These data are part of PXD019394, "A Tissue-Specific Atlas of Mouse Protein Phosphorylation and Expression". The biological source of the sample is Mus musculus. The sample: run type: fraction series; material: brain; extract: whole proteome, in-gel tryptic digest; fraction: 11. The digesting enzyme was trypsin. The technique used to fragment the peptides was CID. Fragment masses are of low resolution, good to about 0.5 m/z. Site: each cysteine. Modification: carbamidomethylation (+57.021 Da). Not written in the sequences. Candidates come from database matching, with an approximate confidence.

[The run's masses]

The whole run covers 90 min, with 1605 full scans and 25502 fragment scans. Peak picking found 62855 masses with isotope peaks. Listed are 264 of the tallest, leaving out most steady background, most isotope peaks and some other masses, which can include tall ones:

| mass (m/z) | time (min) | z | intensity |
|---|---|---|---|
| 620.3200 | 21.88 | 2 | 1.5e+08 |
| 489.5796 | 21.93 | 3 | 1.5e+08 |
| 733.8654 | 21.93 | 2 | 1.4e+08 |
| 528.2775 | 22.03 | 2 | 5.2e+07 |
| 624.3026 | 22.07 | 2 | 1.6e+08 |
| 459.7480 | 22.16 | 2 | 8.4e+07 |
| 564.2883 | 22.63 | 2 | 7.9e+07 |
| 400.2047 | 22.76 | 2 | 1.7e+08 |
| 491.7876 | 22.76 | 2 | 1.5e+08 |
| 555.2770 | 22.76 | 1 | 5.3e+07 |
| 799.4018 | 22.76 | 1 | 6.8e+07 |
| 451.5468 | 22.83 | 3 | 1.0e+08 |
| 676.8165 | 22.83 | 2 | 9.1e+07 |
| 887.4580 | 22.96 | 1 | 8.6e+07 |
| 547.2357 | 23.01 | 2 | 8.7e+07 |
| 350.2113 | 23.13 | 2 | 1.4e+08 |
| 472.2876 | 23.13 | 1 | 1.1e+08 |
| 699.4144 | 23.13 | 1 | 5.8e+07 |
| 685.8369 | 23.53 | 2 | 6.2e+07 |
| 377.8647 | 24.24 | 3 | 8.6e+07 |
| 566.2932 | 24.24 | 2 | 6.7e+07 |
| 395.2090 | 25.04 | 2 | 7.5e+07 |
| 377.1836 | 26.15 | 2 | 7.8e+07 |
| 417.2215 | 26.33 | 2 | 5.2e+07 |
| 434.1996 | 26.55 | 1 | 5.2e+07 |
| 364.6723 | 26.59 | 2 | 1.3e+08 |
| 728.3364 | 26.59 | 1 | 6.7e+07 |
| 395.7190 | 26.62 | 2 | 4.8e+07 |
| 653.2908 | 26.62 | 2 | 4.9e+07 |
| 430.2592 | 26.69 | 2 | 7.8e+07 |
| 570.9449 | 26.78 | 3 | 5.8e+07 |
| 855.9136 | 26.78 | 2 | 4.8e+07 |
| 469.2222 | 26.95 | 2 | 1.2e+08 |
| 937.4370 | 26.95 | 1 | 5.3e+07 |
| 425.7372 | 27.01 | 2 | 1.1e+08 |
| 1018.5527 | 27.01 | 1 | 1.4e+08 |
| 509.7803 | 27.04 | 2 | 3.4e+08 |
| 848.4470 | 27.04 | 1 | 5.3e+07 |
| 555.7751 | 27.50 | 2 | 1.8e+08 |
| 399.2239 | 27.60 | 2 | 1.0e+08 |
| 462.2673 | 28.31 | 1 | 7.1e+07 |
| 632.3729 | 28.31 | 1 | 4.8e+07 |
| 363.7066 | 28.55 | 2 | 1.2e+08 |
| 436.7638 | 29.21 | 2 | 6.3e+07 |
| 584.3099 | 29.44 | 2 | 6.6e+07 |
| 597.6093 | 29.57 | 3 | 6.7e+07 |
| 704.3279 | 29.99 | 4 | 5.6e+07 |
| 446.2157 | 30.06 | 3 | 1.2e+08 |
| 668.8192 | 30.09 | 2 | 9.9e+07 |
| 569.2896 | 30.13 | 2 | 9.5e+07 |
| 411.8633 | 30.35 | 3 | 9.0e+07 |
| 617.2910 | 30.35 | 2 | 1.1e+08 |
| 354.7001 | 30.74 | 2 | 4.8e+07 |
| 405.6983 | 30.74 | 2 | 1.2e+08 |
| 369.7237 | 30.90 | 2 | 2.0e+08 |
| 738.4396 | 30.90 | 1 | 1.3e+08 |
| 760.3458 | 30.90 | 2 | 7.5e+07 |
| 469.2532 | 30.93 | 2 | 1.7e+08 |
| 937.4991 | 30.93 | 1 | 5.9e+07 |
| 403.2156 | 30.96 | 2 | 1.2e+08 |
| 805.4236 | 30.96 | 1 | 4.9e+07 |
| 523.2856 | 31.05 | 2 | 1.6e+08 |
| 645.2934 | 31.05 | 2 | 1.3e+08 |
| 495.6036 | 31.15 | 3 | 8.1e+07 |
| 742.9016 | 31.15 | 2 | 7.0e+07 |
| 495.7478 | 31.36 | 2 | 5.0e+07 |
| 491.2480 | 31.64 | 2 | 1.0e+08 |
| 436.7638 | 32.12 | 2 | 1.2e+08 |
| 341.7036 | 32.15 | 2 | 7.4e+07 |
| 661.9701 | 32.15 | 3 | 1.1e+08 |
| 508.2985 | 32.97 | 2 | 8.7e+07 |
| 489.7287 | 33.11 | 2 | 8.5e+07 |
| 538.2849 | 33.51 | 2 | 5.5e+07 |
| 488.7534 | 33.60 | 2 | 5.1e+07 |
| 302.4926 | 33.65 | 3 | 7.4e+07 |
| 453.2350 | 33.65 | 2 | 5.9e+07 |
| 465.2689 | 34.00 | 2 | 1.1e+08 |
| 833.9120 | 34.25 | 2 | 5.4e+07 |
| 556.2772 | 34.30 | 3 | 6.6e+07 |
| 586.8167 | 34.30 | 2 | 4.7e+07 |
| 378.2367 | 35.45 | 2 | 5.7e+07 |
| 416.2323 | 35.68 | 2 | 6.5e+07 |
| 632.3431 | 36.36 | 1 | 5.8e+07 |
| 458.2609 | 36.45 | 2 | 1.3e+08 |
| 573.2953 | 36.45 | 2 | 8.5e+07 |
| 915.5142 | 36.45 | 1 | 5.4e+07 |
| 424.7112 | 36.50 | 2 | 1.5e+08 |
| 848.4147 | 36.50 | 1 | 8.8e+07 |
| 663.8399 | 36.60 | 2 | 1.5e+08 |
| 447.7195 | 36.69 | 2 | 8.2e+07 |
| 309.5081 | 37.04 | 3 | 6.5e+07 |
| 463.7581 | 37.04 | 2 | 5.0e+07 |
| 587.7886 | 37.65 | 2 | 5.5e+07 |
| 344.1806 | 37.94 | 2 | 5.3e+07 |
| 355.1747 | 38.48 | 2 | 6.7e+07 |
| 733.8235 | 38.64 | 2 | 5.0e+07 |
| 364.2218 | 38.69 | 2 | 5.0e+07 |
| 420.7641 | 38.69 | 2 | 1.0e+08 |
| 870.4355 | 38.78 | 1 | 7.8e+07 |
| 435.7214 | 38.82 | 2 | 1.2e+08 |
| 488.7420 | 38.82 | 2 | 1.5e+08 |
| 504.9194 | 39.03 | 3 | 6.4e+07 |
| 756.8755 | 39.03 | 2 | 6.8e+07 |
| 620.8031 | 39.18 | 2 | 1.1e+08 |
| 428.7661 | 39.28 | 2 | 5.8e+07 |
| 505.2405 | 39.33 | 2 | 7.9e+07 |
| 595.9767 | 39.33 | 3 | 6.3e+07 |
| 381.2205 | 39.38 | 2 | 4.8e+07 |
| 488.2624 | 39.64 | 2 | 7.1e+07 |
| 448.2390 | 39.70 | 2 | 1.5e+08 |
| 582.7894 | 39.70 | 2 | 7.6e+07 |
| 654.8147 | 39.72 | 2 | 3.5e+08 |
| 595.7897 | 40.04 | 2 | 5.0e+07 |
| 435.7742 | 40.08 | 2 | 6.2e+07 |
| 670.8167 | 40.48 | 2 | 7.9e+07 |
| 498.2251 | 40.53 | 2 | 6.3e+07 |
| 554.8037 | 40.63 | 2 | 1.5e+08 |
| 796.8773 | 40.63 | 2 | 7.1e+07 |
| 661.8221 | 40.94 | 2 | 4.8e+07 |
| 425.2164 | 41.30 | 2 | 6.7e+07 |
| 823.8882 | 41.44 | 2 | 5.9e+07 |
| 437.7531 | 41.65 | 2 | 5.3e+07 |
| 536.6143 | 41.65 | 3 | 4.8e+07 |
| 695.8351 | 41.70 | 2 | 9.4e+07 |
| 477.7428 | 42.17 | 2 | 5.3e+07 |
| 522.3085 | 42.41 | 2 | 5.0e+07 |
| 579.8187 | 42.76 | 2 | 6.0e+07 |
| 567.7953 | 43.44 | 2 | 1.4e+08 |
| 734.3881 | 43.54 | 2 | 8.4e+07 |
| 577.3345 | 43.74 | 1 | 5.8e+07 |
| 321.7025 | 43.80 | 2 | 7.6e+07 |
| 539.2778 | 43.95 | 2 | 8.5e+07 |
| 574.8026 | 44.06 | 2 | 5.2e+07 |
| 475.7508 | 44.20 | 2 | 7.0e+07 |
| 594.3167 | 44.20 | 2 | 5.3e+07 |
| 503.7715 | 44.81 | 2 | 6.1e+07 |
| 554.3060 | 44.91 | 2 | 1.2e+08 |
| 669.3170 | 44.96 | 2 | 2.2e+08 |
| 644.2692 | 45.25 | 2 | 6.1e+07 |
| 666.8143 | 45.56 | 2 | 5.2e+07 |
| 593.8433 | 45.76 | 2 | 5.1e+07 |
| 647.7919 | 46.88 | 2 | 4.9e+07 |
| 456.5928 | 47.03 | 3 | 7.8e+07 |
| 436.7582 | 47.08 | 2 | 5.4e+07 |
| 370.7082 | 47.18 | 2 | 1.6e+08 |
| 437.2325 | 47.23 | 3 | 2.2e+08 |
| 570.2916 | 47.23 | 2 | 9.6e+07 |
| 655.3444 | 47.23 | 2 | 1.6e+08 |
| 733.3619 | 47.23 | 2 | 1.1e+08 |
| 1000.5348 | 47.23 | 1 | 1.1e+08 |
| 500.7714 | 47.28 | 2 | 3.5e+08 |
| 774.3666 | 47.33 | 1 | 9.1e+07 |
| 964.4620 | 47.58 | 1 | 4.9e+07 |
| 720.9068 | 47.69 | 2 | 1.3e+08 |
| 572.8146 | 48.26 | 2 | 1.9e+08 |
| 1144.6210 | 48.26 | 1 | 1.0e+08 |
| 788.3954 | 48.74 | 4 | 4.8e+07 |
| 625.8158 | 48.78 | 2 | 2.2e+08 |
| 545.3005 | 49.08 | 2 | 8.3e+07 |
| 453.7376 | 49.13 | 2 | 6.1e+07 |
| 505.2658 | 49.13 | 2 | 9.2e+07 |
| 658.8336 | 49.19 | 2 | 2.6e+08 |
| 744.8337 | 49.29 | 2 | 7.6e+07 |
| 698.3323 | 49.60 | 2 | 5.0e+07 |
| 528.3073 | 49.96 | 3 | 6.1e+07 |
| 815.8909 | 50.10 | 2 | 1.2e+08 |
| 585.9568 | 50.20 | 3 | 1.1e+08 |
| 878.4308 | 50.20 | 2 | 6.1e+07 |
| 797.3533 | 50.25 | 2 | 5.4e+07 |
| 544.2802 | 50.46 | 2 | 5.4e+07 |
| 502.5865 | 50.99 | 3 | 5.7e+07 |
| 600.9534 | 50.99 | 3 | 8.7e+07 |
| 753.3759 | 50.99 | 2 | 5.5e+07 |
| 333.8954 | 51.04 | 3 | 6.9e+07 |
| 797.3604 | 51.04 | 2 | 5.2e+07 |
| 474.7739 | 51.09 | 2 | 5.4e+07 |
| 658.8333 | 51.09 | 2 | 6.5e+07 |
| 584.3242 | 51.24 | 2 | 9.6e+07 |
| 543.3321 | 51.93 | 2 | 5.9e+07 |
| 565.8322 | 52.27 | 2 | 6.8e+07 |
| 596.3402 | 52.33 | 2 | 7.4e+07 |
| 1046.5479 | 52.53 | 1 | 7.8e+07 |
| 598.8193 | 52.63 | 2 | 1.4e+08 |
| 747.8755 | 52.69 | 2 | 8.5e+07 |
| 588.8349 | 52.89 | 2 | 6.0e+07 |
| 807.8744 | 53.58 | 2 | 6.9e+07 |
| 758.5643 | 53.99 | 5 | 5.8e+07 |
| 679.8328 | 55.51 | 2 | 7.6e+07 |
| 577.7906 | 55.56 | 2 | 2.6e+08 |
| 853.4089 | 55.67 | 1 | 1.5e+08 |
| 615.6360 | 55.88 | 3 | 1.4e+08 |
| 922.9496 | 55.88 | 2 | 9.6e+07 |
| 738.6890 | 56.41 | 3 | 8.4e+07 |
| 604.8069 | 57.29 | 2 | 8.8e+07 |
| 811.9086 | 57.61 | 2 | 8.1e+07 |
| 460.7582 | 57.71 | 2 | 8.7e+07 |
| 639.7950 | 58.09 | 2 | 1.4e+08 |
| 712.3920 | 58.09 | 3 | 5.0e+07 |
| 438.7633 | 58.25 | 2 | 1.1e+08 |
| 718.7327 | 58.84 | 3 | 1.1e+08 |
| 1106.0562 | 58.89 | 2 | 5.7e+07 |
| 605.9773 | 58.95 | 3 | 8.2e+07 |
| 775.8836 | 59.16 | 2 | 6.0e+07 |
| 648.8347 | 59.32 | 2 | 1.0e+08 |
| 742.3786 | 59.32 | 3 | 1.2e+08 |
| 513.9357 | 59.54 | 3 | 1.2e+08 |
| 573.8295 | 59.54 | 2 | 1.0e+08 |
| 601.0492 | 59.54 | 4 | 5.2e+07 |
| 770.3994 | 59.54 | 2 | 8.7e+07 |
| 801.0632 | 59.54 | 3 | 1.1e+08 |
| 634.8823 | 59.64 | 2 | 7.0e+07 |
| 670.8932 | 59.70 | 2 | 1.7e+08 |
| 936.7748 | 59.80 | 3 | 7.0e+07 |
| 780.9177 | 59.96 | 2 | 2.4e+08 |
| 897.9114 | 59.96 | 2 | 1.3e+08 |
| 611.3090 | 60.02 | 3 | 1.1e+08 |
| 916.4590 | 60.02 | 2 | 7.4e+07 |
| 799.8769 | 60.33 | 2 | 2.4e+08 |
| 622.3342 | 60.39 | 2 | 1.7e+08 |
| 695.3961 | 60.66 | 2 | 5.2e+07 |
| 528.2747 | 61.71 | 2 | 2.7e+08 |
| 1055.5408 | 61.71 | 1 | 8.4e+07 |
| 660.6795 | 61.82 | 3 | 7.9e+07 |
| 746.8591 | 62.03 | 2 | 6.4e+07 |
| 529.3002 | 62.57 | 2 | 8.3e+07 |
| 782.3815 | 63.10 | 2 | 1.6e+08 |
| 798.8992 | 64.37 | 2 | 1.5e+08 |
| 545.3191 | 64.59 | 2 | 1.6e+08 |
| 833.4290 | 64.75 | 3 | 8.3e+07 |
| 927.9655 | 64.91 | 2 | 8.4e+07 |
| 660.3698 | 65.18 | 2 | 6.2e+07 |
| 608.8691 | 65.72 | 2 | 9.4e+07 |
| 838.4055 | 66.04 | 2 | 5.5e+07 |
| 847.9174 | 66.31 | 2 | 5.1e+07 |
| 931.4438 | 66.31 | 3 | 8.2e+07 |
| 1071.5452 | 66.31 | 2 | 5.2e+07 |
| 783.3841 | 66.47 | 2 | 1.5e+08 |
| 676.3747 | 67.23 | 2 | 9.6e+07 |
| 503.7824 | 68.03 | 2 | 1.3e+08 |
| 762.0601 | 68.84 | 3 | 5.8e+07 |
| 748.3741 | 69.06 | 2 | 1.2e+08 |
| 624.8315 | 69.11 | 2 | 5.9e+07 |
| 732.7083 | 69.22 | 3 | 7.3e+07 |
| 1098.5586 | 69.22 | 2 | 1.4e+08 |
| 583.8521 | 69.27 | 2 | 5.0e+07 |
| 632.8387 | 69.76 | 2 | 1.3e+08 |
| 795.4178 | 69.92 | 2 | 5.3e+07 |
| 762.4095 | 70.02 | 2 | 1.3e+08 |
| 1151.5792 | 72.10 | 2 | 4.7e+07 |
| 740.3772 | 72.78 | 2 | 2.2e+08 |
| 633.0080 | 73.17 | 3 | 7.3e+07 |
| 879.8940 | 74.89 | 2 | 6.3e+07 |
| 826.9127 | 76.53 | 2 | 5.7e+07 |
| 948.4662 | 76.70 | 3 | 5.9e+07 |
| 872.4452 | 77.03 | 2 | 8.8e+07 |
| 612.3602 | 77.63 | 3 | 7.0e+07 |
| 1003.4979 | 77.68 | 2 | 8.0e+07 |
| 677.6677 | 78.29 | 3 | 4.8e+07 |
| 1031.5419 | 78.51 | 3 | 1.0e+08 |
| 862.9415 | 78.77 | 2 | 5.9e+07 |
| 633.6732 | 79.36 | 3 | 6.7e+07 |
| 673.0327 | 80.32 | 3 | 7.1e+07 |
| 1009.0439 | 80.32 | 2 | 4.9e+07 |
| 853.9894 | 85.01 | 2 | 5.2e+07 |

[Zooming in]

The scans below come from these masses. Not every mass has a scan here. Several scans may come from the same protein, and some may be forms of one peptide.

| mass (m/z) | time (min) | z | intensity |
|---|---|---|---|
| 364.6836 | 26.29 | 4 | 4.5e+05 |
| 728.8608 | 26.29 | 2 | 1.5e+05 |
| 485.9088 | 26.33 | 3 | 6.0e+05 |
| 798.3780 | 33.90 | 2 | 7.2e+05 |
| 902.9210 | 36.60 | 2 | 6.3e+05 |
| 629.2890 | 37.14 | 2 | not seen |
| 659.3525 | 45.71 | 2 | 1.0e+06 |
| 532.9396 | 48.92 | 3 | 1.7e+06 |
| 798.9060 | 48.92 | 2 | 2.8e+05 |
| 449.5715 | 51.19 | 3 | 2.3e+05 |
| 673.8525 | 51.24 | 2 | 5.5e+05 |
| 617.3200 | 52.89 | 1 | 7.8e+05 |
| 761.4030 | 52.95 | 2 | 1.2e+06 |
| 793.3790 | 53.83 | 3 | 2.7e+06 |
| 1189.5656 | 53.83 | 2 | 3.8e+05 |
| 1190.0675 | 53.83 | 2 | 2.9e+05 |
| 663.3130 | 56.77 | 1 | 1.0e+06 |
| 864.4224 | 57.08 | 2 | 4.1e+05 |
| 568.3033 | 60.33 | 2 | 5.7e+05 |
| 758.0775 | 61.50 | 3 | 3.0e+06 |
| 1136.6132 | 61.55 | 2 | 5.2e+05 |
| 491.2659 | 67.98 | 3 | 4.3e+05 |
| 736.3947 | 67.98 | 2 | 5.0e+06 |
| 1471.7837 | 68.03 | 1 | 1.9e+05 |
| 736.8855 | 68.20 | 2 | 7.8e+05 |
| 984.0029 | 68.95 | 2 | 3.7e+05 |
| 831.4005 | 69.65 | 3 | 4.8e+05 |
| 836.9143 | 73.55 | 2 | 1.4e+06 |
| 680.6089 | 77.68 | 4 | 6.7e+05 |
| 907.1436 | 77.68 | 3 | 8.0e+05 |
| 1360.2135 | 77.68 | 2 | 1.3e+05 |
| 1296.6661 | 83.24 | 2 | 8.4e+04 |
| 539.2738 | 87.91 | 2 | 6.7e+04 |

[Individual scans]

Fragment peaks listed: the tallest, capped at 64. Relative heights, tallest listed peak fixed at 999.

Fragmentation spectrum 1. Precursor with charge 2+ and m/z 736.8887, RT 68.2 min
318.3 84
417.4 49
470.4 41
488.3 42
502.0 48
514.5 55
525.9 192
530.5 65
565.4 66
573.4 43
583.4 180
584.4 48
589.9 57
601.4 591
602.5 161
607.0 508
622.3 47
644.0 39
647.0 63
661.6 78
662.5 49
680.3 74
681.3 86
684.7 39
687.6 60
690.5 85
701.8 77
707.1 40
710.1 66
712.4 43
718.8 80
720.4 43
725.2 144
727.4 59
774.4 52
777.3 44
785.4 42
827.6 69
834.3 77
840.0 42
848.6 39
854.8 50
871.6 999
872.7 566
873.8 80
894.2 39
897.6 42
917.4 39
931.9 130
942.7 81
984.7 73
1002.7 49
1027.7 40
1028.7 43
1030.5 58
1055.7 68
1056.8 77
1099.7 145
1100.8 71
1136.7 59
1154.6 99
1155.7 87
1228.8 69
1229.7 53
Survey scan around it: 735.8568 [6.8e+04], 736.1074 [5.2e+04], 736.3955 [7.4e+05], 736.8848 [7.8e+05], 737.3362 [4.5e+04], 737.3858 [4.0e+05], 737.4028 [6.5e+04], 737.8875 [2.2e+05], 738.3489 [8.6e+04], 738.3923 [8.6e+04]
Fragment ions:
- y3 +GNK, 318.3
- y4 +V, 417.4
- y5 +L, 530.5
- y6 +M, 661.6
- y8 +PI, 871.6
- y9 +I, 984.7
- y10 +D, 1099.7
- y11 +E, 1228.8
- b5, 488.3
- b6 +I, 601.4
- b9 +PIM, 942.7
- b10 +L, 1055.7
- b11 +V, 1154.6
- b5-H2O, 470.4
- b6-H2O, 583.4
- b11-H2O, 1136.7
- a6, 573.4
- a10, 1027.7
- b6+i, 602.5
- y8+i, 872.7
- y10+i, 1100.8
- b11+i, 1155.7
- y11+i, 1229.7
Proposed peptides:
1) GSVEDIPIMLVGNK as its M+1 isotope 90%

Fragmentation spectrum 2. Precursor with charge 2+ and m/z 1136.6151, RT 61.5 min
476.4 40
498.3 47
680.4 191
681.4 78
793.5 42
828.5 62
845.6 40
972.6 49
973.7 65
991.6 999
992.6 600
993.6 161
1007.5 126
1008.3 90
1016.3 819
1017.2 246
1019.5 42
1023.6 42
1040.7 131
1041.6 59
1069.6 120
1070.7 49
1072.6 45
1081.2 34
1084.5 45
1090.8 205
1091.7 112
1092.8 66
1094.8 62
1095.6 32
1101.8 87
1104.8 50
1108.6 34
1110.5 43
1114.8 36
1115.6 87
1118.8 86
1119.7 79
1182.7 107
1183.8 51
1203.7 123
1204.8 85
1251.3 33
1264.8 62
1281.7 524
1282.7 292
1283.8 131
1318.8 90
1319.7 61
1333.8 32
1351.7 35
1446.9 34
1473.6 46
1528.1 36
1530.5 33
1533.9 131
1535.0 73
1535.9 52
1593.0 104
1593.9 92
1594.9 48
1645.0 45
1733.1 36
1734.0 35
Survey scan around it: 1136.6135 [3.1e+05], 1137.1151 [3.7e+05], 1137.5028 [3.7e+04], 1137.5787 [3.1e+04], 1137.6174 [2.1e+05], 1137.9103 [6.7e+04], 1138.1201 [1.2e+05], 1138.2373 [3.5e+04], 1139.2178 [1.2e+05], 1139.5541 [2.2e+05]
Fragment ions:
- y4, 476.4
- y6 +GF, 680.4
- y7 +I, 793.5
- y9 +PT, 991.6
- y10 +V, 1090.8
- y11 +I, 1203.7
- y12 +D, 1318.8
- y13 +Q, 1446.9
- y14 +S, 1533.9
- y16 +AQ, 1733.1
- y19²⁺ +PSN, 1016.3
- b10, 1069.6
- b11 +I, 1182.7
- b12 +V, 1281.7
- b15 +PTI, 1593.0
- y9-H2O, 973.7
- y10-H2O, 1072.6
- y15-NH3, 1645.0
- b12-NH3, 1264.8
- y6+i, 681.4
- y9+i, 992.6
- b10+i, 1070.7
- y10+i, 1091.7
- b11+i, 1183.8
- y11+i, 1204.8
- b12+i, 1282.7
- y12+i, 1319.7
- y14+i, 1535.0
- b15+i, 1593.9
- y16+i, 1734.0
Proposed peptides:
1) LKPSNAQSQDIVPTIGFSIEK 99%

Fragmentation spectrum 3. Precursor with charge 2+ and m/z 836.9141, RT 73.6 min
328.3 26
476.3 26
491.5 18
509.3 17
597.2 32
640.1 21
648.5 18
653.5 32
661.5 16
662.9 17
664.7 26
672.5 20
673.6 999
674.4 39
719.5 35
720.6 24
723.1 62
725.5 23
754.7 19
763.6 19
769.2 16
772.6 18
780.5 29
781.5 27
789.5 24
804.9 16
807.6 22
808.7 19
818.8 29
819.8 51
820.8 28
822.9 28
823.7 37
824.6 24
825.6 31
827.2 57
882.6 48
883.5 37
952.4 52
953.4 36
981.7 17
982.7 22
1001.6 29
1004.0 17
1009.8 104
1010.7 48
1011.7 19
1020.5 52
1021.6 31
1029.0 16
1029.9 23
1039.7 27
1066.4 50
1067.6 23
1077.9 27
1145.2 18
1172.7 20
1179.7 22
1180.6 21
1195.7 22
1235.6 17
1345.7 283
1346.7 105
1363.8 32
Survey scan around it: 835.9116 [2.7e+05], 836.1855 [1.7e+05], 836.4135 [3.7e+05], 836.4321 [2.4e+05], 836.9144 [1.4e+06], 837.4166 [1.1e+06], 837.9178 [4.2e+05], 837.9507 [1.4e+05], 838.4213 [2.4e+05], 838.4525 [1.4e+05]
Fragment ions:
- y5, 672.5
- y8 +SNF, 1020.5
- y11 +PDL, 1345.7
- y11²⁺, 673.6
- y12²⁺ +V, 723.1
- b3 +DLV, 328.3
- b6 +PDL, 653.5
- b9 +SNF, 1001.6
- b12 +YAQ, 1363.8
- y8+i, 1021.6
Proposed peptides:
1) DLVPDLSNFYAQYK 99%

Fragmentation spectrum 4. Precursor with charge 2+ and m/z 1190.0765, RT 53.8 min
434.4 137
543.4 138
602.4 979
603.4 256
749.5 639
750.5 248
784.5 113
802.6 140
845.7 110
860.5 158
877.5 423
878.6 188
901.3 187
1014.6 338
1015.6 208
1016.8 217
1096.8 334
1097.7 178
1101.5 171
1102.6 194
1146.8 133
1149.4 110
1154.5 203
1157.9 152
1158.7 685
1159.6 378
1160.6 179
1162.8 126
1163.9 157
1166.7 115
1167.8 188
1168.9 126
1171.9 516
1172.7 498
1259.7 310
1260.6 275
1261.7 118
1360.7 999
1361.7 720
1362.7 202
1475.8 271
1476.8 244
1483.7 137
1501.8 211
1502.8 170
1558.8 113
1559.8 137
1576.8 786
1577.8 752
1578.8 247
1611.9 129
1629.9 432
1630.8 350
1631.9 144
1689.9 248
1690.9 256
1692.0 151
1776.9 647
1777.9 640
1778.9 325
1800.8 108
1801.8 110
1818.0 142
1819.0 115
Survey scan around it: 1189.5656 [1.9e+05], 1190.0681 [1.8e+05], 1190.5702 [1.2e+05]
Fragment ions:
- y3 +MQR, 434.4
- y5 +PA, 602.4
- y6 +F, 749.5
- y7 +Q, 877.5
- y8 +H, 1014.6
- y10 +GS, 1158.7
- y11 +T, 1259.7
- y12 +T, 1360.7
- y13 +D, 1475.8
- y14 +T, 1576.8
- y15 +I, 1689.9
- y15²⁺, 845.7
- y16 +Q, 1818.0
- y18²⁺ +TL, 1016.8
- y19²⁺ +C, 1096.8
- b7, 802.6
- b14, 1501.8
- b15 +Q, 1629.9
- b16 +F, 1776.9
- y7-NH3, 860.5
- y14-H2O, 1558.8
- y14-NH3, 1559.8
- b5-H2O, 543.4
- b7-H2O, 784.5
- b15-H2O, 1611.9
- b10-NH3 or b20²⁺, 1102.6
- y5+i, 603.4
- y6+i, 750.5
- y7+i, 878.6
- y8+i, 1015.6
- y10+i, 1159.6
- y12+i, 1361.7
- y13+i, 1476.8
- b14+i, 1502.8
- y14+i, 1577.8
- b15+i, 1630.8
- y15+i, 1690.9
- b16+i, 1777.9
- y16+i, 1819.0
Proposed peptides:
1) SVCTLQITDTTGSHQFPAMQR as its M+1 isotope 90%

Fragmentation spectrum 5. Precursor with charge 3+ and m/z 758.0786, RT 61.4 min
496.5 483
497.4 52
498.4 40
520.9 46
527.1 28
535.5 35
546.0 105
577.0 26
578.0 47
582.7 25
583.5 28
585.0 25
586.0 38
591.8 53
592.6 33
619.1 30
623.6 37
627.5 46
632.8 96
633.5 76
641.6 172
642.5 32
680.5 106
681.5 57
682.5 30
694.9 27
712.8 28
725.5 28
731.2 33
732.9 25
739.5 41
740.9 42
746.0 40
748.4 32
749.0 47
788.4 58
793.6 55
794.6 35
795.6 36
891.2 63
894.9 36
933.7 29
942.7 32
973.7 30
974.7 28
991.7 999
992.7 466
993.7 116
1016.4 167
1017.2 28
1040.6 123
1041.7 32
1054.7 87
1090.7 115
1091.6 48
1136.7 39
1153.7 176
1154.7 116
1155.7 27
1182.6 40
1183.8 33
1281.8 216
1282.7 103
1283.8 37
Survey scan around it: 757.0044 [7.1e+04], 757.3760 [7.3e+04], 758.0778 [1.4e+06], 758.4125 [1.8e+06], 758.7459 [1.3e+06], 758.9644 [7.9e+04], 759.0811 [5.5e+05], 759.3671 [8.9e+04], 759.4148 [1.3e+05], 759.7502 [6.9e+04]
Same neutral mass as scan 2, in a different charge state and at about the same time. Shared peaks include scan 2's b11, b12, y6, y7, y9, y10 and y19²⁺.
Fragment ions:
- y5, 623.6
- y6 +G, 680.5
- y7 +I, 793.6
- y9 +PT, 991.7
- y9²⁺, 496.5
- y10 +V, 1090.7
- y10²⁺, 546.0
- y19²⁺, 1016.4
- b7, 739.5
- b10²⁺ +SQD, 535.5
- b11 +I, 1182.6
- b12 +V, 1281.8
- b12²⁺, 641.6
- b18²⁺, 942.7
- b20-H2O²⁺, 1054.7
- b12-H2O²⁺ or b12-NH3²⁺, 632.8
- y6+i, 681.5
- y7+i, 794.6
- y9+i, 992.7
- y10+i, 1091.6
- b11+i, 1183.8
- b12+i, 1282.7
Proposed peptides:
1) LKPSNAQSQDIVPTIGFSIEK 99%

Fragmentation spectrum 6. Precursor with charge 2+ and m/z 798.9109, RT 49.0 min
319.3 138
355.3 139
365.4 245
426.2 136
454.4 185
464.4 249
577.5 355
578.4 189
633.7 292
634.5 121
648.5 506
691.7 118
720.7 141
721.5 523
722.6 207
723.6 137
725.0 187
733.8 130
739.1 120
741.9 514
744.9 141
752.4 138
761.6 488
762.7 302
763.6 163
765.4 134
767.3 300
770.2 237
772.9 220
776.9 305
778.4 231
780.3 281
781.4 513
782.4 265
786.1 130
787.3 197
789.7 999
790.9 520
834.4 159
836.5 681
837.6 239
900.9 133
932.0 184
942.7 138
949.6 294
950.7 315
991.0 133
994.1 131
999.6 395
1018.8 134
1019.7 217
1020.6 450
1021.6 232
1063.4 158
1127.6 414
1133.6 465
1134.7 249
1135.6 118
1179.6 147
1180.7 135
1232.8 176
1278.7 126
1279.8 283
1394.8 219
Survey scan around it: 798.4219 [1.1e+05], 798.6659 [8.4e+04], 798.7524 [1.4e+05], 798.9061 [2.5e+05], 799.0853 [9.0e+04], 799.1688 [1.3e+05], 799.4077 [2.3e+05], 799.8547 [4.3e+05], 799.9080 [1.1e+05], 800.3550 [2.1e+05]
Fragment ions:
- y3 +N[+0.9840]GK, 319.3
- y7, 721.5
- y8 +N[+0.9840], 836.5
- y9 +I, 949.6
- y10 +A, 1020.6
- y11 +L, 1133.6
- y12 +V, 1232.8
- b4, 365.4
- b5 +V, 464.4
- b6 +L, 577.5
- b7 +A, 648.5
- b8 +I, 761.6
- b12, 1179.6
- b13 +V, 1278.7
- precursor-H2O²⁺, 789.7
- y7+i, 722.6
- b8+i, 762.7
- y8+i, 837.6
- y10+i, 1021.6
- y11+i, 1134.7
- b12+i, 1180.7
Proposed peptides:
1) VGHAVLAIN[+0.9840]GMDVN[+0.9840]GK 90%

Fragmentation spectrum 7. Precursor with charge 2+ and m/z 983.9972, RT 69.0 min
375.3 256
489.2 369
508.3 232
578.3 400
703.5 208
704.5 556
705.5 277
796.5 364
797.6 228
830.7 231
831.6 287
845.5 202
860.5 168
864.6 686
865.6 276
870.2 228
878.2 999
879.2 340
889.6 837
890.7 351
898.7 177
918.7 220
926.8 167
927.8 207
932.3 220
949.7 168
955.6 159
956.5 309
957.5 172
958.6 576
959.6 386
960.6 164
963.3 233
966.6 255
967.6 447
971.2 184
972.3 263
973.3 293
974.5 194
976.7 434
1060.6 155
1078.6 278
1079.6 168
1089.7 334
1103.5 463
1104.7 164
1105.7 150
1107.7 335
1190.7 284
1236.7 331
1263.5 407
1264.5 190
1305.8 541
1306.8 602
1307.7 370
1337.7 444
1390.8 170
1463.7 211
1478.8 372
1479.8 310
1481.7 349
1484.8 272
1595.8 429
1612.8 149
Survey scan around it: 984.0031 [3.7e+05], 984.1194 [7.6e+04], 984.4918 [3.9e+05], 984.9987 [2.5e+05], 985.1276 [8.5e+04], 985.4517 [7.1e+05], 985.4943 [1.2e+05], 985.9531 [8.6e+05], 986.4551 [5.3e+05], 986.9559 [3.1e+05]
Fragment ions:
- y4, 508.3
- y6 +PV, 704.5
- y7 +C, 864.6
- y9 +DV, 1078.6
- y12 +GGN, 1306.8
- y14 +GD, 1478.8
- y15²⁺ +I, 796.5
- y16²⁺ +Y, 878.2
- y17²⁺ +V, 927.8
- b4, 489.2
- b9, 889.6
- b11 +DV, 1103.5
- b12 +C, 1263.5
- y9-H2O, 1060.6
- y17-H2O²⁺, 918.7
- y6+i, 705.5
- y7+i, 865.6
- b9+i, 890.7
- y9+i, 1079.6
- b11+i, 1104.7
- b12+i, 1264.5
- y12+i, 1307.7
- y14+i, 1479.8
Proposed peptides:
1) IVYIGDGGNDVCPVTFLK 99%

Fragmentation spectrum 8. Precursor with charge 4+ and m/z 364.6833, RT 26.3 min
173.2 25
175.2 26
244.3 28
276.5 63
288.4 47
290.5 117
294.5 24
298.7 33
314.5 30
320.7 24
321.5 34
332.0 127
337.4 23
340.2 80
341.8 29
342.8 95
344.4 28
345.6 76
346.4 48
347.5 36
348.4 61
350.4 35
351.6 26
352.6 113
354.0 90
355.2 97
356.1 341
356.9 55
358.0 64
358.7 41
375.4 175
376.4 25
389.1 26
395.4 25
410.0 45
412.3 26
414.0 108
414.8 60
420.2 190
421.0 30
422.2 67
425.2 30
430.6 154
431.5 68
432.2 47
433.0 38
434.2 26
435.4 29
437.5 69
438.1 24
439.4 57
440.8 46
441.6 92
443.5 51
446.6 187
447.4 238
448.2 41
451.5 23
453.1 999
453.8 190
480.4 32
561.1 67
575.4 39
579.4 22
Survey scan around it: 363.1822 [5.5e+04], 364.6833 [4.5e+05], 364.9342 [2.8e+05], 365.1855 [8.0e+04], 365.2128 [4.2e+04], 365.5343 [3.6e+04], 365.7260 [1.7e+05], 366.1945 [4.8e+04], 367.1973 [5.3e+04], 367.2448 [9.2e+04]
Fragment ions:
- y3 +QHK, 412.3
- y5²⁺ +SY, 332.0
- y6²⁺ +S, 375.4
- y10³⁺, 420.2
- y11³⁺ +V, 453.1
- b5²⁺, 290.5
- b8²⁺ +QSS, 441.6
Proposed peptides:
1) VVHGWQSSYQHK 99%

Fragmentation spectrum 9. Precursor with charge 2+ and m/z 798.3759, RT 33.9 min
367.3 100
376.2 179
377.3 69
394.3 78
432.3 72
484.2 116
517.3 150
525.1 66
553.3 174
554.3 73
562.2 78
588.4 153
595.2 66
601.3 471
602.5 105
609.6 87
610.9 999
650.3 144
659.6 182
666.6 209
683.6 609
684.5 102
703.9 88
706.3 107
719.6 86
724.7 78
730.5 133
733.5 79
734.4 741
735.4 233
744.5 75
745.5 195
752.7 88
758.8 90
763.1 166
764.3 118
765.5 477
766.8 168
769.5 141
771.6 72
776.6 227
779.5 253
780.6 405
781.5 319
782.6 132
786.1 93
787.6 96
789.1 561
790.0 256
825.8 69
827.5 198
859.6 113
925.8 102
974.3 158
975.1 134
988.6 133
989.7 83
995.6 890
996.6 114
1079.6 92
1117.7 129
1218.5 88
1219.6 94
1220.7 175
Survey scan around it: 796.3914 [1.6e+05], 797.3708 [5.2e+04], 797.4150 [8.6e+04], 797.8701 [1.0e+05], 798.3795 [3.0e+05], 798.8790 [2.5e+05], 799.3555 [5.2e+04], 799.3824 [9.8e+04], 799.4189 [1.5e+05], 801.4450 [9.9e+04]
Fragment ions:
- y5, 517.3
- y6 +A, 588.4
- y8 +AA, 730.5
- y9 +P, 827.5
- y11 +PA, 995.6
- y14 +PGA, 1220.7
- y14²⁺, 610.9
- y16²⁺ +DA, 703.9
- b3 +[+42.0106]-M[+15.9949]DA, 376.2
- b6 +PGA, 601.3
- b8 +PA, 769.5
- b12, 1079.6
- precursor-H2O²⁺, 789.1
- b6+i, 602.5
- y11+i, 996.6
Proposed peptides:
1) [+42.0106]-M[+15.9949]DAPGAPAPAAAPSSAR 99%

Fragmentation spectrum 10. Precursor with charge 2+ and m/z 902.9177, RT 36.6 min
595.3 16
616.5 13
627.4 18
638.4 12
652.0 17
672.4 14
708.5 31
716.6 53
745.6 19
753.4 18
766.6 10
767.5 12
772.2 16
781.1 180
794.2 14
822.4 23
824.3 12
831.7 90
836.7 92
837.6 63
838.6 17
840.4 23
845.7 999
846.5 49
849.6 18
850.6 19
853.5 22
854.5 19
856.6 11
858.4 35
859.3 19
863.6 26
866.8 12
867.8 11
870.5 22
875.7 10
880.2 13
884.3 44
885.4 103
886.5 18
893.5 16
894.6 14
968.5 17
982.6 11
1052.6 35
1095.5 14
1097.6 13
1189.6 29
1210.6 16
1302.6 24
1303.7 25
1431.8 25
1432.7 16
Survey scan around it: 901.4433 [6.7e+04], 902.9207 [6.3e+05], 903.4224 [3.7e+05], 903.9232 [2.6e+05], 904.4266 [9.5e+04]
Fragment ions:
- b6, 708.5
- b9 +ESQ, 1052.6
- b10 +H, 1189.6
- b11 +L, 1302.6
- b12 +E, 1431.8
- b12²⁺, 716.6
- b13²⁺ +E, 781.1
- b14²⁺ +E, 845.7
- y7-H2O, 863.6
- b14-H2O²⁺, 836.7
- b12+i, 1432.7
Proposed peptides:
1) LSQEHLESQHLEEEP 99%

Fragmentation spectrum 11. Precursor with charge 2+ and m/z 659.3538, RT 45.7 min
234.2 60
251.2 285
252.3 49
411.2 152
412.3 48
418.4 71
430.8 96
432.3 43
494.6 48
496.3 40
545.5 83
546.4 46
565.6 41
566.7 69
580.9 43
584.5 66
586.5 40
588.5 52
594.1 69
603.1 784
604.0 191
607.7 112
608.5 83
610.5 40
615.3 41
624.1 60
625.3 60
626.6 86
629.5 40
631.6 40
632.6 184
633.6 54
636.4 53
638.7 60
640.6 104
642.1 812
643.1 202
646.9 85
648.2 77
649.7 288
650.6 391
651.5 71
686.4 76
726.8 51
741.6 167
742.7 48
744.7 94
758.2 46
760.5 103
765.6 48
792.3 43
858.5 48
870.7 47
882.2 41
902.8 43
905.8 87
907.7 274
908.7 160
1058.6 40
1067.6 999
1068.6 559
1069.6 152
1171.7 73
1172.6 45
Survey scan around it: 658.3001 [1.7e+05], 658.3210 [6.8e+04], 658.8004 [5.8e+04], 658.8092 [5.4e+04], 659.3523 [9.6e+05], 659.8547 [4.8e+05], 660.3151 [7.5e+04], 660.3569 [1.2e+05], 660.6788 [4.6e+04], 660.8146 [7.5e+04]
Fragment ions:
- y4, 418.4
- y6 +TL, 632.6
- y7 +Q, 760.5
- y8 +F, 907.7
- y9 +C, 1067.6
- y10²⁺ +H, 603.1
- b2 +LH, 251.2
- b3 +C, 411.2
- b5 +FQ, 686.4
- b9, 1058.6
- b10 +I, 1171.7
- precursor-H2O²⁺, 650.6
- b3+i, 412.3
- y6+i, 633.6
- y8+i, 908.7
- y9+i, 1068.6
- b10+i, 1172.6
Proposed peptides:
1) LHCFQTLTGIK 99%

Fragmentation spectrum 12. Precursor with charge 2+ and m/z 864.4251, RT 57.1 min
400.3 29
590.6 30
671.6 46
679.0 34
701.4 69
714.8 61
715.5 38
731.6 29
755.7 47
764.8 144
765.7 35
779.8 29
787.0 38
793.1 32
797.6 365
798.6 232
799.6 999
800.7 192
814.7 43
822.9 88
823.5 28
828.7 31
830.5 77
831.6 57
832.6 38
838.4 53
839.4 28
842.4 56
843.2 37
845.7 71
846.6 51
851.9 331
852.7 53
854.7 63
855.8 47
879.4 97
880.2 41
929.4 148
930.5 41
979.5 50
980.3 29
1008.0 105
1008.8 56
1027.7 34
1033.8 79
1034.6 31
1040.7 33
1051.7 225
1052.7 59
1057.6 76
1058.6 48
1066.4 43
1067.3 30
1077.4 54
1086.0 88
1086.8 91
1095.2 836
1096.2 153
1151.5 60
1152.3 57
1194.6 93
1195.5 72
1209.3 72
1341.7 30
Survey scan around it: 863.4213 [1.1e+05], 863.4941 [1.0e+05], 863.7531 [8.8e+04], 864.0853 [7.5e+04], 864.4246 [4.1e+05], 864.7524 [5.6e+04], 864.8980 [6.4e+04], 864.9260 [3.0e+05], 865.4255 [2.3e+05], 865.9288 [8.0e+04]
Fragment ions:
- y5, 701.4
- y6 +E, 830.5
- y7 +V, 929.4
- y8 +Q, 1057.6
- y9 +H, 1194.6
- y10 +F, 1341.7
- y12²⁺ +VS, 764.8
- b7, 799.6
- b9 +VE, 1027.7
- b7+i, 800.7
- y7+i, 930.5
- y8+i, 1058.6
- y9+i, 1195.5
Proposed peptides:
1) TVVSFHQVEYTFDR 99%

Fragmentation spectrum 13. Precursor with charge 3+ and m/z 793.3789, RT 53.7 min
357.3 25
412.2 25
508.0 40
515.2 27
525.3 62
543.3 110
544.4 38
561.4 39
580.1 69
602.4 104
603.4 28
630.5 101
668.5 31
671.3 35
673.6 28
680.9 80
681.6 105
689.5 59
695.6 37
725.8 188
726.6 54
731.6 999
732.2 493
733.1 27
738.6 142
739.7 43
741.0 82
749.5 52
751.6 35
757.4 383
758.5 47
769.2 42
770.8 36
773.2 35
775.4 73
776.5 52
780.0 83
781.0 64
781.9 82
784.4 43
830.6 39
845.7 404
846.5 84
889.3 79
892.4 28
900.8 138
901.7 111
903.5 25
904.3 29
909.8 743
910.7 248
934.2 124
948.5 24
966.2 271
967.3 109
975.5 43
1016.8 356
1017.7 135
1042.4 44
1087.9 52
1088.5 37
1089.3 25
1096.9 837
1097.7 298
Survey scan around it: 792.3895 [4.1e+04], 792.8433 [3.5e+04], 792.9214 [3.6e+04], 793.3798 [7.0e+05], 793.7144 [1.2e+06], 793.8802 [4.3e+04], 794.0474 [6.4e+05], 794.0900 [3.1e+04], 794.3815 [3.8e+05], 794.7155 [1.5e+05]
Fragment ions:
- y5, 602.4
- y6 +F, 749.5
- y12²⁺, 680.9
- y13²⁺ +D, 738.6
- y15²⁺ +IT, 845.7
- y16²⁺ +Q, 909.8
- y17²⁺ +L, 966.2
- y18²⁺ +T, 1016.8
- y19²⁺ +C, 1096.9
- y19³⁺, 731.6
- b5, 561.4
- b6 +Q, 689.5
- b8 +IT, 903.5
- y14-H2O²⁺, 780.0
- b5-H2O, 543.3
- b6-H2O, 671.3
- b7-H2O, 784.4
- y11²⁺ or b12-H2O²⁺, 630.5
- b5-H2O+i, 544.4
- y5+i, 603.4
Proposed peptides:
1) SVCTLQITDTTGSHQFPAMQR 99%

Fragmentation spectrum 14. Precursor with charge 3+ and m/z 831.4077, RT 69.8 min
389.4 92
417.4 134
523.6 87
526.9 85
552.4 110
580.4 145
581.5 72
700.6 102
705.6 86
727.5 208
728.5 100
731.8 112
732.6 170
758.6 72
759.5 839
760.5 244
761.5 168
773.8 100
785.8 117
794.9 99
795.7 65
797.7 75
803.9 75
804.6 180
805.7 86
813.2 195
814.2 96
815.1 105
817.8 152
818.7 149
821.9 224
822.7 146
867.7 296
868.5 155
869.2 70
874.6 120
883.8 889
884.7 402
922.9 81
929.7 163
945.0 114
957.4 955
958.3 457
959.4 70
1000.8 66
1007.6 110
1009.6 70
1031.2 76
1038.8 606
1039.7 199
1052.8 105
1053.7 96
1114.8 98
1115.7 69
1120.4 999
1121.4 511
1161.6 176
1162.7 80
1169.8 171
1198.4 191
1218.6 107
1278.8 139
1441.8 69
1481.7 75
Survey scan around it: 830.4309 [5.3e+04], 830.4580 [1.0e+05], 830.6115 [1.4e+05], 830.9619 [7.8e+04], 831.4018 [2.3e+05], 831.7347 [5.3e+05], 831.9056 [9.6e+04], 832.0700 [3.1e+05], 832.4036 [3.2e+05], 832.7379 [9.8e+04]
Fragment ions:
- y3 +TLR, 389.4
- y7, 759.5
- y10²⁺ +GHV, 526.9
- y16²⁺, 883.8
- y17²⁺ +F, 957.4
- y18²⁺ +Y, 1038.8
- y19²⁺ +Y, 1120.4
- y20²⁺ +V, 1169.8
- y21²⁺ +G, 1198.4
- b4, 417.4
- b5 +Y, 580.4
- b6 +F, 727.5
- b14²⁺, 817.8
- b15²⁺ +V, 867.7
- y16-H2O²⁺, 874.6
- b19²⁺ or y10, 1052.8
- b5+i, 581.5
- b6+i, 728.5
- y7+i, 760.5
Proposed peptides:
1) PGVYYFPWEVSDGHVPEGSTLR 90%

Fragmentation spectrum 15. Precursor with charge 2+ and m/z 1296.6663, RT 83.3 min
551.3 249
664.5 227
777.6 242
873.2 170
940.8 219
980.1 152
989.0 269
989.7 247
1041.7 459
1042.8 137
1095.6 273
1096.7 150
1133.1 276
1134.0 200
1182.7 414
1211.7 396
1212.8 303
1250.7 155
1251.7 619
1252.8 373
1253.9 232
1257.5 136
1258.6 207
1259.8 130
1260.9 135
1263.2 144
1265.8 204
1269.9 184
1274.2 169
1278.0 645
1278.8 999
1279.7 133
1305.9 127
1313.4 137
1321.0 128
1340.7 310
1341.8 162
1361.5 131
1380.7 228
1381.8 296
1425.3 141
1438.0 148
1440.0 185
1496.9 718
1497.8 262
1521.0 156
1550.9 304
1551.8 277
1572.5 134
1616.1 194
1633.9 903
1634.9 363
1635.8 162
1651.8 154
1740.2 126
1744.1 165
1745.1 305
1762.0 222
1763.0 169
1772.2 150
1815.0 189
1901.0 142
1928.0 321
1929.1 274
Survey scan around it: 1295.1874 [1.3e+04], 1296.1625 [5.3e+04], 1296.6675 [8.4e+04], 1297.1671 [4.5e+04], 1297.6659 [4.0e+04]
Fragment ions:
- y5, 551.3
- y6 +L, 664.5
- y7 +L, 777.6
- y9 +TY, 1041.7
- y11 +GL, 1211.7
- y12 +E, 1340.7
- y13 +V, 1440.0
- y14 +G, 1496.9
- y15 +H, 1633.9
- y16 +Q, 1762.0
- y21²⁺, 1133.1
- y22²⁺ +V, 1182.7
- b10, 1095.6
- b12 +GV, 1251.7
- b13 +E, 1380.7
- b15 +GL, 1550.9
- b16 +T, 1651.8
- b17 +Y, 1815.0
- b18 +L, 1928.0
- y9+i, 1042.8
- b10+i, 1096.7
- y11+i, 1212.8
- b12+i, 1252.8
- y12+i, 1341.8
- y14+i, 1497.8
- b15+i, 1551.8
- y15+i, 1634.9
- y16+i, 1763.0
- b18+i, 1929.1
Proposed peptides:
1) LNVSSDTIQHGVEGLTYLLTESSK as its M+1 isotope 99%

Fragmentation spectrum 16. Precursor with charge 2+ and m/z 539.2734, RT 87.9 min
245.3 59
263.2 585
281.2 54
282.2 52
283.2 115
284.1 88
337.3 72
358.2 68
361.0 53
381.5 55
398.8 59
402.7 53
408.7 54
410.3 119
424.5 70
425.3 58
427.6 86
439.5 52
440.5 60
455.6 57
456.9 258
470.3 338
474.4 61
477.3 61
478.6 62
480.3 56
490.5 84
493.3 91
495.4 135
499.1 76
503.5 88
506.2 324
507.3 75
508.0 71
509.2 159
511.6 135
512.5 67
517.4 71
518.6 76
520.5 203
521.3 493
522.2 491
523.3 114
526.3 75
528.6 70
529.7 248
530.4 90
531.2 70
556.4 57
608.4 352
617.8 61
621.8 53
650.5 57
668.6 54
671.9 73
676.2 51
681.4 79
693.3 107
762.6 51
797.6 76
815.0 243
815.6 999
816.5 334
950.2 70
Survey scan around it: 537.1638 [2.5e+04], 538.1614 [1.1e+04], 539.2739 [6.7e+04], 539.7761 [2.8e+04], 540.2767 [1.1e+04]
Fragment ions:
- y2 +PF, 263.2
- y3 +F, 410.3
- y5 +PT, 608.4
- b4, 470.3
- b7 +PTF, 815.6
- y2-H2O, 245.3
- y4-H2O, 493.3
- b6-H2O, 650.5
- b7-H2O, 797.6
- precursor-H2O²⁺, 530.4
- b7+i, 816.5
Proposed peptides:
1) SPVWPTFPF 99%

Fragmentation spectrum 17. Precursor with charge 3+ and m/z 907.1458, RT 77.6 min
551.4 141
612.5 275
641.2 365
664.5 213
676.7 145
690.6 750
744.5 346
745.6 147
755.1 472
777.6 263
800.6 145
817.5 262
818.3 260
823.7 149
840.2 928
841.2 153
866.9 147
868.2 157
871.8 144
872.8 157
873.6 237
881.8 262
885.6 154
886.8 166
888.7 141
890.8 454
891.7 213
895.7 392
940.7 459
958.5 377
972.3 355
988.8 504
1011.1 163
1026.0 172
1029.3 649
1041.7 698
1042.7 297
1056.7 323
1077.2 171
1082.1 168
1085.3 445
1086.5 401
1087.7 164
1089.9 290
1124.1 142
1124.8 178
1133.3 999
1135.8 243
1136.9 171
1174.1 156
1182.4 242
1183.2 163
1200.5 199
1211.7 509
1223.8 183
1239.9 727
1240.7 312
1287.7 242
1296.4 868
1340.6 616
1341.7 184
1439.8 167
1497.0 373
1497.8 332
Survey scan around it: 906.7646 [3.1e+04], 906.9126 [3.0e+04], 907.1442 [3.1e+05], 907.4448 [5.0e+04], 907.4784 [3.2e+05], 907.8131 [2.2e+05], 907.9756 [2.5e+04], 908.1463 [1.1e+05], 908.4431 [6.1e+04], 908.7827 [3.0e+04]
Fragment ions:
- y5, 551.4
- y6 +L, 664.5
- y7 +L, 777.6
- y8 +Y, 940.7
- y9 +T, 1041.7
- y11 +GL, 1211.7
- y12 +E, 1340.6
- y13 +V, 1439.8
- y14 +G, 1497.0
- y18²⁺, 988.8
- y20²⁺ +SD, 1089.9
- y21²⁺ +S, 1133.3
- y23²⁺ +NV, 1239.9
- y24²⁺ +L, 1296.4
- b7, 744.5
- b9 +TI, 958.5
- b11 +QH, 1223.8
- b12²⁺ +G, 641.2
- b13²⁺ +V, 690.6
- b14²⁺ +E, 755.1
- b16²⁺ +GL, 840.2
- b17²⁺ +T, 890.8
- b18²⁺ +Y, 972.3
- b20²⁺ +LL, 1085.3
- b21²⁺ +T, 1135.8
- b22²⁺ +E, 1200.5
- b11²⁺ or b6-NH3, 612.5
- y15²⁺ or a8, 817.5
- y16²⁺ or b17-H2O²⁺, 881.8
- b7+i, 745.6
- y9+i, 1042.7
- y12+i, 1341.7
- y14+i, 1497.8
Proposed peptides:
1) KLNVSSDTIQHGVEGLTYLLTESSK 99%

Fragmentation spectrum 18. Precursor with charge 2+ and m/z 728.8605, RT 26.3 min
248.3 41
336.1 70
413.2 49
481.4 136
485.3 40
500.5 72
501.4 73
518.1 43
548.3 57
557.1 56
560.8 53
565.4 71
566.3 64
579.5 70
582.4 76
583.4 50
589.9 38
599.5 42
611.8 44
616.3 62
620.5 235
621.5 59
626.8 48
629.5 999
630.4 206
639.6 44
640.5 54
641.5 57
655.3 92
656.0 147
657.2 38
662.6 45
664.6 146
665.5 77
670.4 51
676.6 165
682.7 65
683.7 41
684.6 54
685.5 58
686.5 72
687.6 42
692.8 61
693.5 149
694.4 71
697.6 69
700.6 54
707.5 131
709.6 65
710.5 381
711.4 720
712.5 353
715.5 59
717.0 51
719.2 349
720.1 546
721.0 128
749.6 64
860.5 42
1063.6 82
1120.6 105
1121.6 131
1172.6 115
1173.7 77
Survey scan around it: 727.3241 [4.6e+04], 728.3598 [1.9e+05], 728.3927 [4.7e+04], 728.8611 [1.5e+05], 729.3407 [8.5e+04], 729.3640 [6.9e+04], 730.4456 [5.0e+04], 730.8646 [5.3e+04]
Fragment ions:
- y5, 662.6
- y6 +S, 749.6
- y8 +WQ, 1063.6
- y9 +G, 1120.6
- y10²⁺ +H, 629.5
- b5, 579.5
- b6 +Q, 707.5
- b10, 1172.6
- b11²⁺ +H, 655.3
- y7-NH3, 860.5
- y10-H2O²⁺, 620.5
- precursor-H2O²⁺, 719.2
- b10+i, 1173.7
Proposed peptides:
1) VVHGWQSSYQHK as its M+1 isotope 99%

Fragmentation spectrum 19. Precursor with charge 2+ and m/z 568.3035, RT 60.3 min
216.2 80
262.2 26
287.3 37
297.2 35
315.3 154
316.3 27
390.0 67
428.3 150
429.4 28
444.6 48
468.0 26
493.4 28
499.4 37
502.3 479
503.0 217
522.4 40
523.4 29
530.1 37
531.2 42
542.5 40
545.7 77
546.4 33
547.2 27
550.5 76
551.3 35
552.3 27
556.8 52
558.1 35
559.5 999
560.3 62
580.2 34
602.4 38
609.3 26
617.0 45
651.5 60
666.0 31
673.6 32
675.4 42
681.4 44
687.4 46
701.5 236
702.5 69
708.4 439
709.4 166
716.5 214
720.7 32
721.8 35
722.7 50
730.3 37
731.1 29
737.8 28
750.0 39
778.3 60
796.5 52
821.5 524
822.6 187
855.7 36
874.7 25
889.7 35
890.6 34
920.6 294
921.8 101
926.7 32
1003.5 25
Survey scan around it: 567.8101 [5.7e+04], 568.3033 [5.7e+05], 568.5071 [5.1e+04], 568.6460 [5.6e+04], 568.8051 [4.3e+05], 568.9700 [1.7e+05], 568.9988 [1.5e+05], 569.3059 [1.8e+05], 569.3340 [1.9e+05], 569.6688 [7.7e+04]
Fragment ions:
- y2 +DK, 262.2
- y4 +FI, 522.4
- y5 +E, 651.5
- y6 +G, 708.4
- y7 +L, 821.5
- y8 +V, 920.6
- b2 +NT, 216.2
- b3 +V, 315.3
- b4 +L, 428.3
- b8, 874.7
- y9-H2O²⁺, 502.3
- b3-H2O, 297.2
- a3, 287.3
- precursor-H2O²⁺, 559.5
- b4+i, 429.4
- y6+i, 709.4
- y7+i, 822.6
- y8+i, 921.8
Proposed peptides:
1) NTVLGEFIDK 99%

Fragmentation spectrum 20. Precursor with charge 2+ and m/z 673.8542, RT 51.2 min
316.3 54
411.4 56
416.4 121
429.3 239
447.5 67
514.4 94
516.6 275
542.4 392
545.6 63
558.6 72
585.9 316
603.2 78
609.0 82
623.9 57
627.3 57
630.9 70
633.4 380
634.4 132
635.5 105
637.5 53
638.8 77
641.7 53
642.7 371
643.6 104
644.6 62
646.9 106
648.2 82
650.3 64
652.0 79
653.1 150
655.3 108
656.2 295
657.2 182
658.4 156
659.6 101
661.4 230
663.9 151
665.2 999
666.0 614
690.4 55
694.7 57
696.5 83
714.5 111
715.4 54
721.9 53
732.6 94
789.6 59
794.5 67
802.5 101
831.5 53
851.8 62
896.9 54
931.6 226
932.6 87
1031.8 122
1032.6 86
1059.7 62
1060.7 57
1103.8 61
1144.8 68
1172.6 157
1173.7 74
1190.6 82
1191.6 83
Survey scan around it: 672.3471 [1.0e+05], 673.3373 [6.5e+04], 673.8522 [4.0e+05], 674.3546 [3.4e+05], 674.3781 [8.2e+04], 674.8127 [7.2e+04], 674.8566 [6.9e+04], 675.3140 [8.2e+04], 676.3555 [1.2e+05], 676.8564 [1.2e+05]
Fragment ions:
- y3 +QLR, 416.4
- y4 +E, 545.6
- y6 +ML, 789.6
- y8 +QW, 1103.8
- y9 +S, 1190.6
- b6, 802.5
- b7 +E, 931.6
- b8 +Q, 1059.7
- b9 +L, 1172.6
- a5, 661.4
- a9, 1144.8
- precursor-H2O²⁺, 665.2
- b7+i, 932.6
Proposed peptides:
1) RSQWMLEQLR 99%

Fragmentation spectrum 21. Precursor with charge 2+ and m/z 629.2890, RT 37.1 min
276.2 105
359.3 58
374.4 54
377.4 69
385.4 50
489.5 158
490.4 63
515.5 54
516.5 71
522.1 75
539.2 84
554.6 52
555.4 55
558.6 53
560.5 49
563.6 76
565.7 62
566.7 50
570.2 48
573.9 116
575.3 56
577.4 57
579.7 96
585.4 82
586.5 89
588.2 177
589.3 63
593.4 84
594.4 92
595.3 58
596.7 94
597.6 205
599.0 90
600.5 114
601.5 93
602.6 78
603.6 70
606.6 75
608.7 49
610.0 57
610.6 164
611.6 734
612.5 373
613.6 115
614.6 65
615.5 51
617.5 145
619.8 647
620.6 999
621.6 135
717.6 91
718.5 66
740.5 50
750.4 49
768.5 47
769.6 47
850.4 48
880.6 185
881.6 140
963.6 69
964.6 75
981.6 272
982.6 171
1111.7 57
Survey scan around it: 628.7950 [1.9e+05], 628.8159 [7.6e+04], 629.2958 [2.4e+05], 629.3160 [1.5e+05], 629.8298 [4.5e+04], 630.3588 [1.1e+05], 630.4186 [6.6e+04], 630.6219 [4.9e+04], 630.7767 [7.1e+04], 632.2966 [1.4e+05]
Fragment ions:
- y3 +LNK, 374.4
- y4 +D, 489.5
- y5 +V, 588.2
- y6 +E, 717.6
- y7 +Y, 880.6
- y8 +T, 981.6
- y9²⁺ +Q, 555.4
- b2 +M[+15.9949]Q, 276.2
- b3 +T, 377.4
- b6 +YEV, 768.5
- y8-H2O, 963.6
- y8-NH3, 964.6
- b6-H2O, 750.4
- precursor-H2O²⁺, 619.8
- y4+i, 490.4
- y5+i, 589.3
- y8+i, 982.6
Proposed peptides:
1) M[+15.9949]QTYEVDLNK as its M+1 isotope 75%
2) M[+15.9949]QTYEVDLN[+0.9840]K 10%
3) something else 15%

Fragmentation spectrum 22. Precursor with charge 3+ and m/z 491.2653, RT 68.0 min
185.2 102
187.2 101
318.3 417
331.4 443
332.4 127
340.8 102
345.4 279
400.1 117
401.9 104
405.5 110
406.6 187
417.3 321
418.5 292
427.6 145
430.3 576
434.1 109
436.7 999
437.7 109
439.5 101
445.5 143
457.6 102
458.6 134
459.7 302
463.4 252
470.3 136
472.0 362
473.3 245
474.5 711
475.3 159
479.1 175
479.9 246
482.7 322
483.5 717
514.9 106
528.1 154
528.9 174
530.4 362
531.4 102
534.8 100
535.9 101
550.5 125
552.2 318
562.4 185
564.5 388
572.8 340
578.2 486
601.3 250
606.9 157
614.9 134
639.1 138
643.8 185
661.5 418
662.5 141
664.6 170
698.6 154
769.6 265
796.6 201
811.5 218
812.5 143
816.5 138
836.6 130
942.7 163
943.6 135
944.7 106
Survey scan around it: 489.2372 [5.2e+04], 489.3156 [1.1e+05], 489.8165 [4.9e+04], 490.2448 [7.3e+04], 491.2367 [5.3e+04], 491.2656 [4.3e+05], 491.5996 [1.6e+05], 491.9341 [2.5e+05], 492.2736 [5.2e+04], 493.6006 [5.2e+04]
Fragment ions:
- y3 +GNK, 318.3
- y4 +V, 417.3
- y5 +L, 530.4
- y6 +M, 661.5
- y6²⁺, 331.4
- y8²⁺ +PI, 436.7
- y10²⁺ +DI, 550.5
- y11²⁺ +E, 614.9
- y12²⁺ +V, 664.6
- b6, 601.3
- b8 +PI, 811.5
- b9²⁺ +M, 472.0
- b11²⁺ +LV, 578.2
- b5-H2O, 470.3
- y5+i, 531.4
- y6+i, 662.5
- b8+i, 812.5
Proposed peptides:
1) GSVEDIPIMLVGNK 85%
2) GDVESIPIMLVGNK 15%
The evidence is split between these peptides.

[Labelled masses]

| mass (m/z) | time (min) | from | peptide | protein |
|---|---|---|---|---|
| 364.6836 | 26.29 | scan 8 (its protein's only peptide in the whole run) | VVHGWQSSYQHK | Smim29 (rests on one peptide) |
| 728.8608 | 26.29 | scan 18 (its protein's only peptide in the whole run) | VVHGWQSSYQHK as its M+1 isotope | Smim29 (rests on one peptide) |
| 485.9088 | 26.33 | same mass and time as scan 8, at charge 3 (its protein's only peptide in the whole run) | VVHGWQSSYQHK | Smim29 (rests on one peptide) |
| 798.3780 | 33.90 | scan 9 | [+42.0106]-M[+15.9949]DAPGAPAPAAAPSSAR | Rhof |
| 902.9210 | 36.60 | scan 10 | LSQEHLESQHLEEEP | Vhl |
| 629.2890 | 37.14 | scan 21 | M[+15.9949]QTYEVDLNK as its M+1 isotope (modification uncertain) | Sdhb |
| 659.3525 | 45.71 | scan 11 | LHCFQTLTGIK | Trappc4 |
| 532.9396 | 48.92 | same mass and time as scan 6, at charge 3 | VGHAVLAIN[+0.9840]GMDVN[+0.9840]GK | Trappc4 |
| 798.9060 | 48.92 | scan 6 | VGHAVLAIN[+0.9840]GMDVN[+0.9840]GK | Trappc4 |
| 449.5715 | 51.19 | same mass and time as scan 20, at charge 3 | RSQWMLEQLR | Stxbp6 |
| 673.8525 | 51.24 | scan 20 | RSQWMLEQLR | Stxbp6 |
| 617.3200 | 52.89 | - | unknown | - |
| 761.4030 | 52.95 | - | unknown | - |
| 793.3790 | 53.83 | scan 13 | SVCTLQITDTTGSHQFPAMQR | Diras1 |
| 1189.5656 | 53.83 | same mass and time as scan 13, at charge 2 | SVCTLQITDTTGSHQFPAMQR | Diras1 |
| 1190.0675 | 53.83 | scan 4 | SVCTLQITDTTGSHQFPAMQR as its M+1 isotope | Diras1 |
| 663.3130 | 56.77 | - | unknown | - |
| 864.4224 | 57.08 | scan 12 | TVVSFHQVEYTFDR | Tnfaip8 |
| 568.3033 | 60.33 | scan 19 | NTVLGEFIDK | Phospho2 |
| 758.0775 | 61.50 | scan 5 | LKPSNAQSQDIVPTIGFSIEK | Arl6 |
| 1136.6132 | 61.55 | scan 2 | LKPSNAQSQDIVPTIGFSIEK | Arl6 |
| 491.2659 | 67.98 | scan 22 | GSVEDIPIMLVGNK | Diras1 |
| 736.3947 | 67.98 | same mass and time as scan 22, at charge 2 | GSVEDIPIMLVGNK | Diras1 |
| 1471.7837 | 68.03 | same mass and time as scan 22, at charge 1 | GSVEDIPIMLVGNK | Diras1 |
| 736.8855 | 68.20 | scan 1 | GSVEDIPIMLVGNK as its M+1 isotope | Diras1 |
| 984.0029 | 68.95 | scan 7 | IVYIGDGGNDVCPVTFLK | Phospho2 |
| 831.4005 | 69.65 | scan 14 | PGVYYFPWEVSDGHVPEGSTLR | Ten1 |
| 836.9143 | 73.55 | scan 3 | DLVPDLSNFYAQYK | Sdhb |
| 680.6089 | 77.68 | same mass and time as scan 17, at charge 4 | KLNVSSDTIQHGVEGLTYLLTESSK | Commd2 |
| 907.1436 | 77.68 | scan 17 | KLNVSSDTIQHGVEGLTYLLTESSK | Commd2 |
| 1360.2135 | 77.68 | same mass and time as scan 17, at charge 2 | KLNVSSDTIQHGVEGLTYLLTESSK | Commd2 |
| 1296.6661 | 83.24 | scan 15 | LNVSSDTIQHGVEGLTYLLTESSK as its M+1 isotope | Commd2 |
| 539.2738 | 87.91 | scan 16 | SPVWPTFPF | Csdc2 |

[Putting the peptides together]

- Scans 1, 4, 13 and 22: 2 peptides of GTP-binding protein Di-Ras1 (Diras1, Q91Z61). These scans cover residues 53-73 and 109-122 of its 198 residues.
- Scans 3 and 21: 2 peptides of Succinate dehydrogenase [ubiquinone] iron-sulfur subunit, mitochondrial (Sdhb, Q9CQA3). These scans cover residues 60-69 and 140-153 of its 282 residues.
- Scans 6 and 11: 2 peptides of Trafficking protein particle complex subunit 4 (Trappc4, Q9ES56). These scans cover residues 59-74 and 144-154 of its 219 residues.
- Scans 7 and 19: 2 peptides of Pyridoxal phosphate phosphatase PHOSPHO2 (Phospho2, Q9D9M5). These scans cover residues 154-163 and 174-191 of its 241 residues.
- Scans 15 and 17: 2 peptides of COMM domain-containing protein 2 (Commd2, Q8BXC6). These scans cover residues 50-74 of its 199 residues.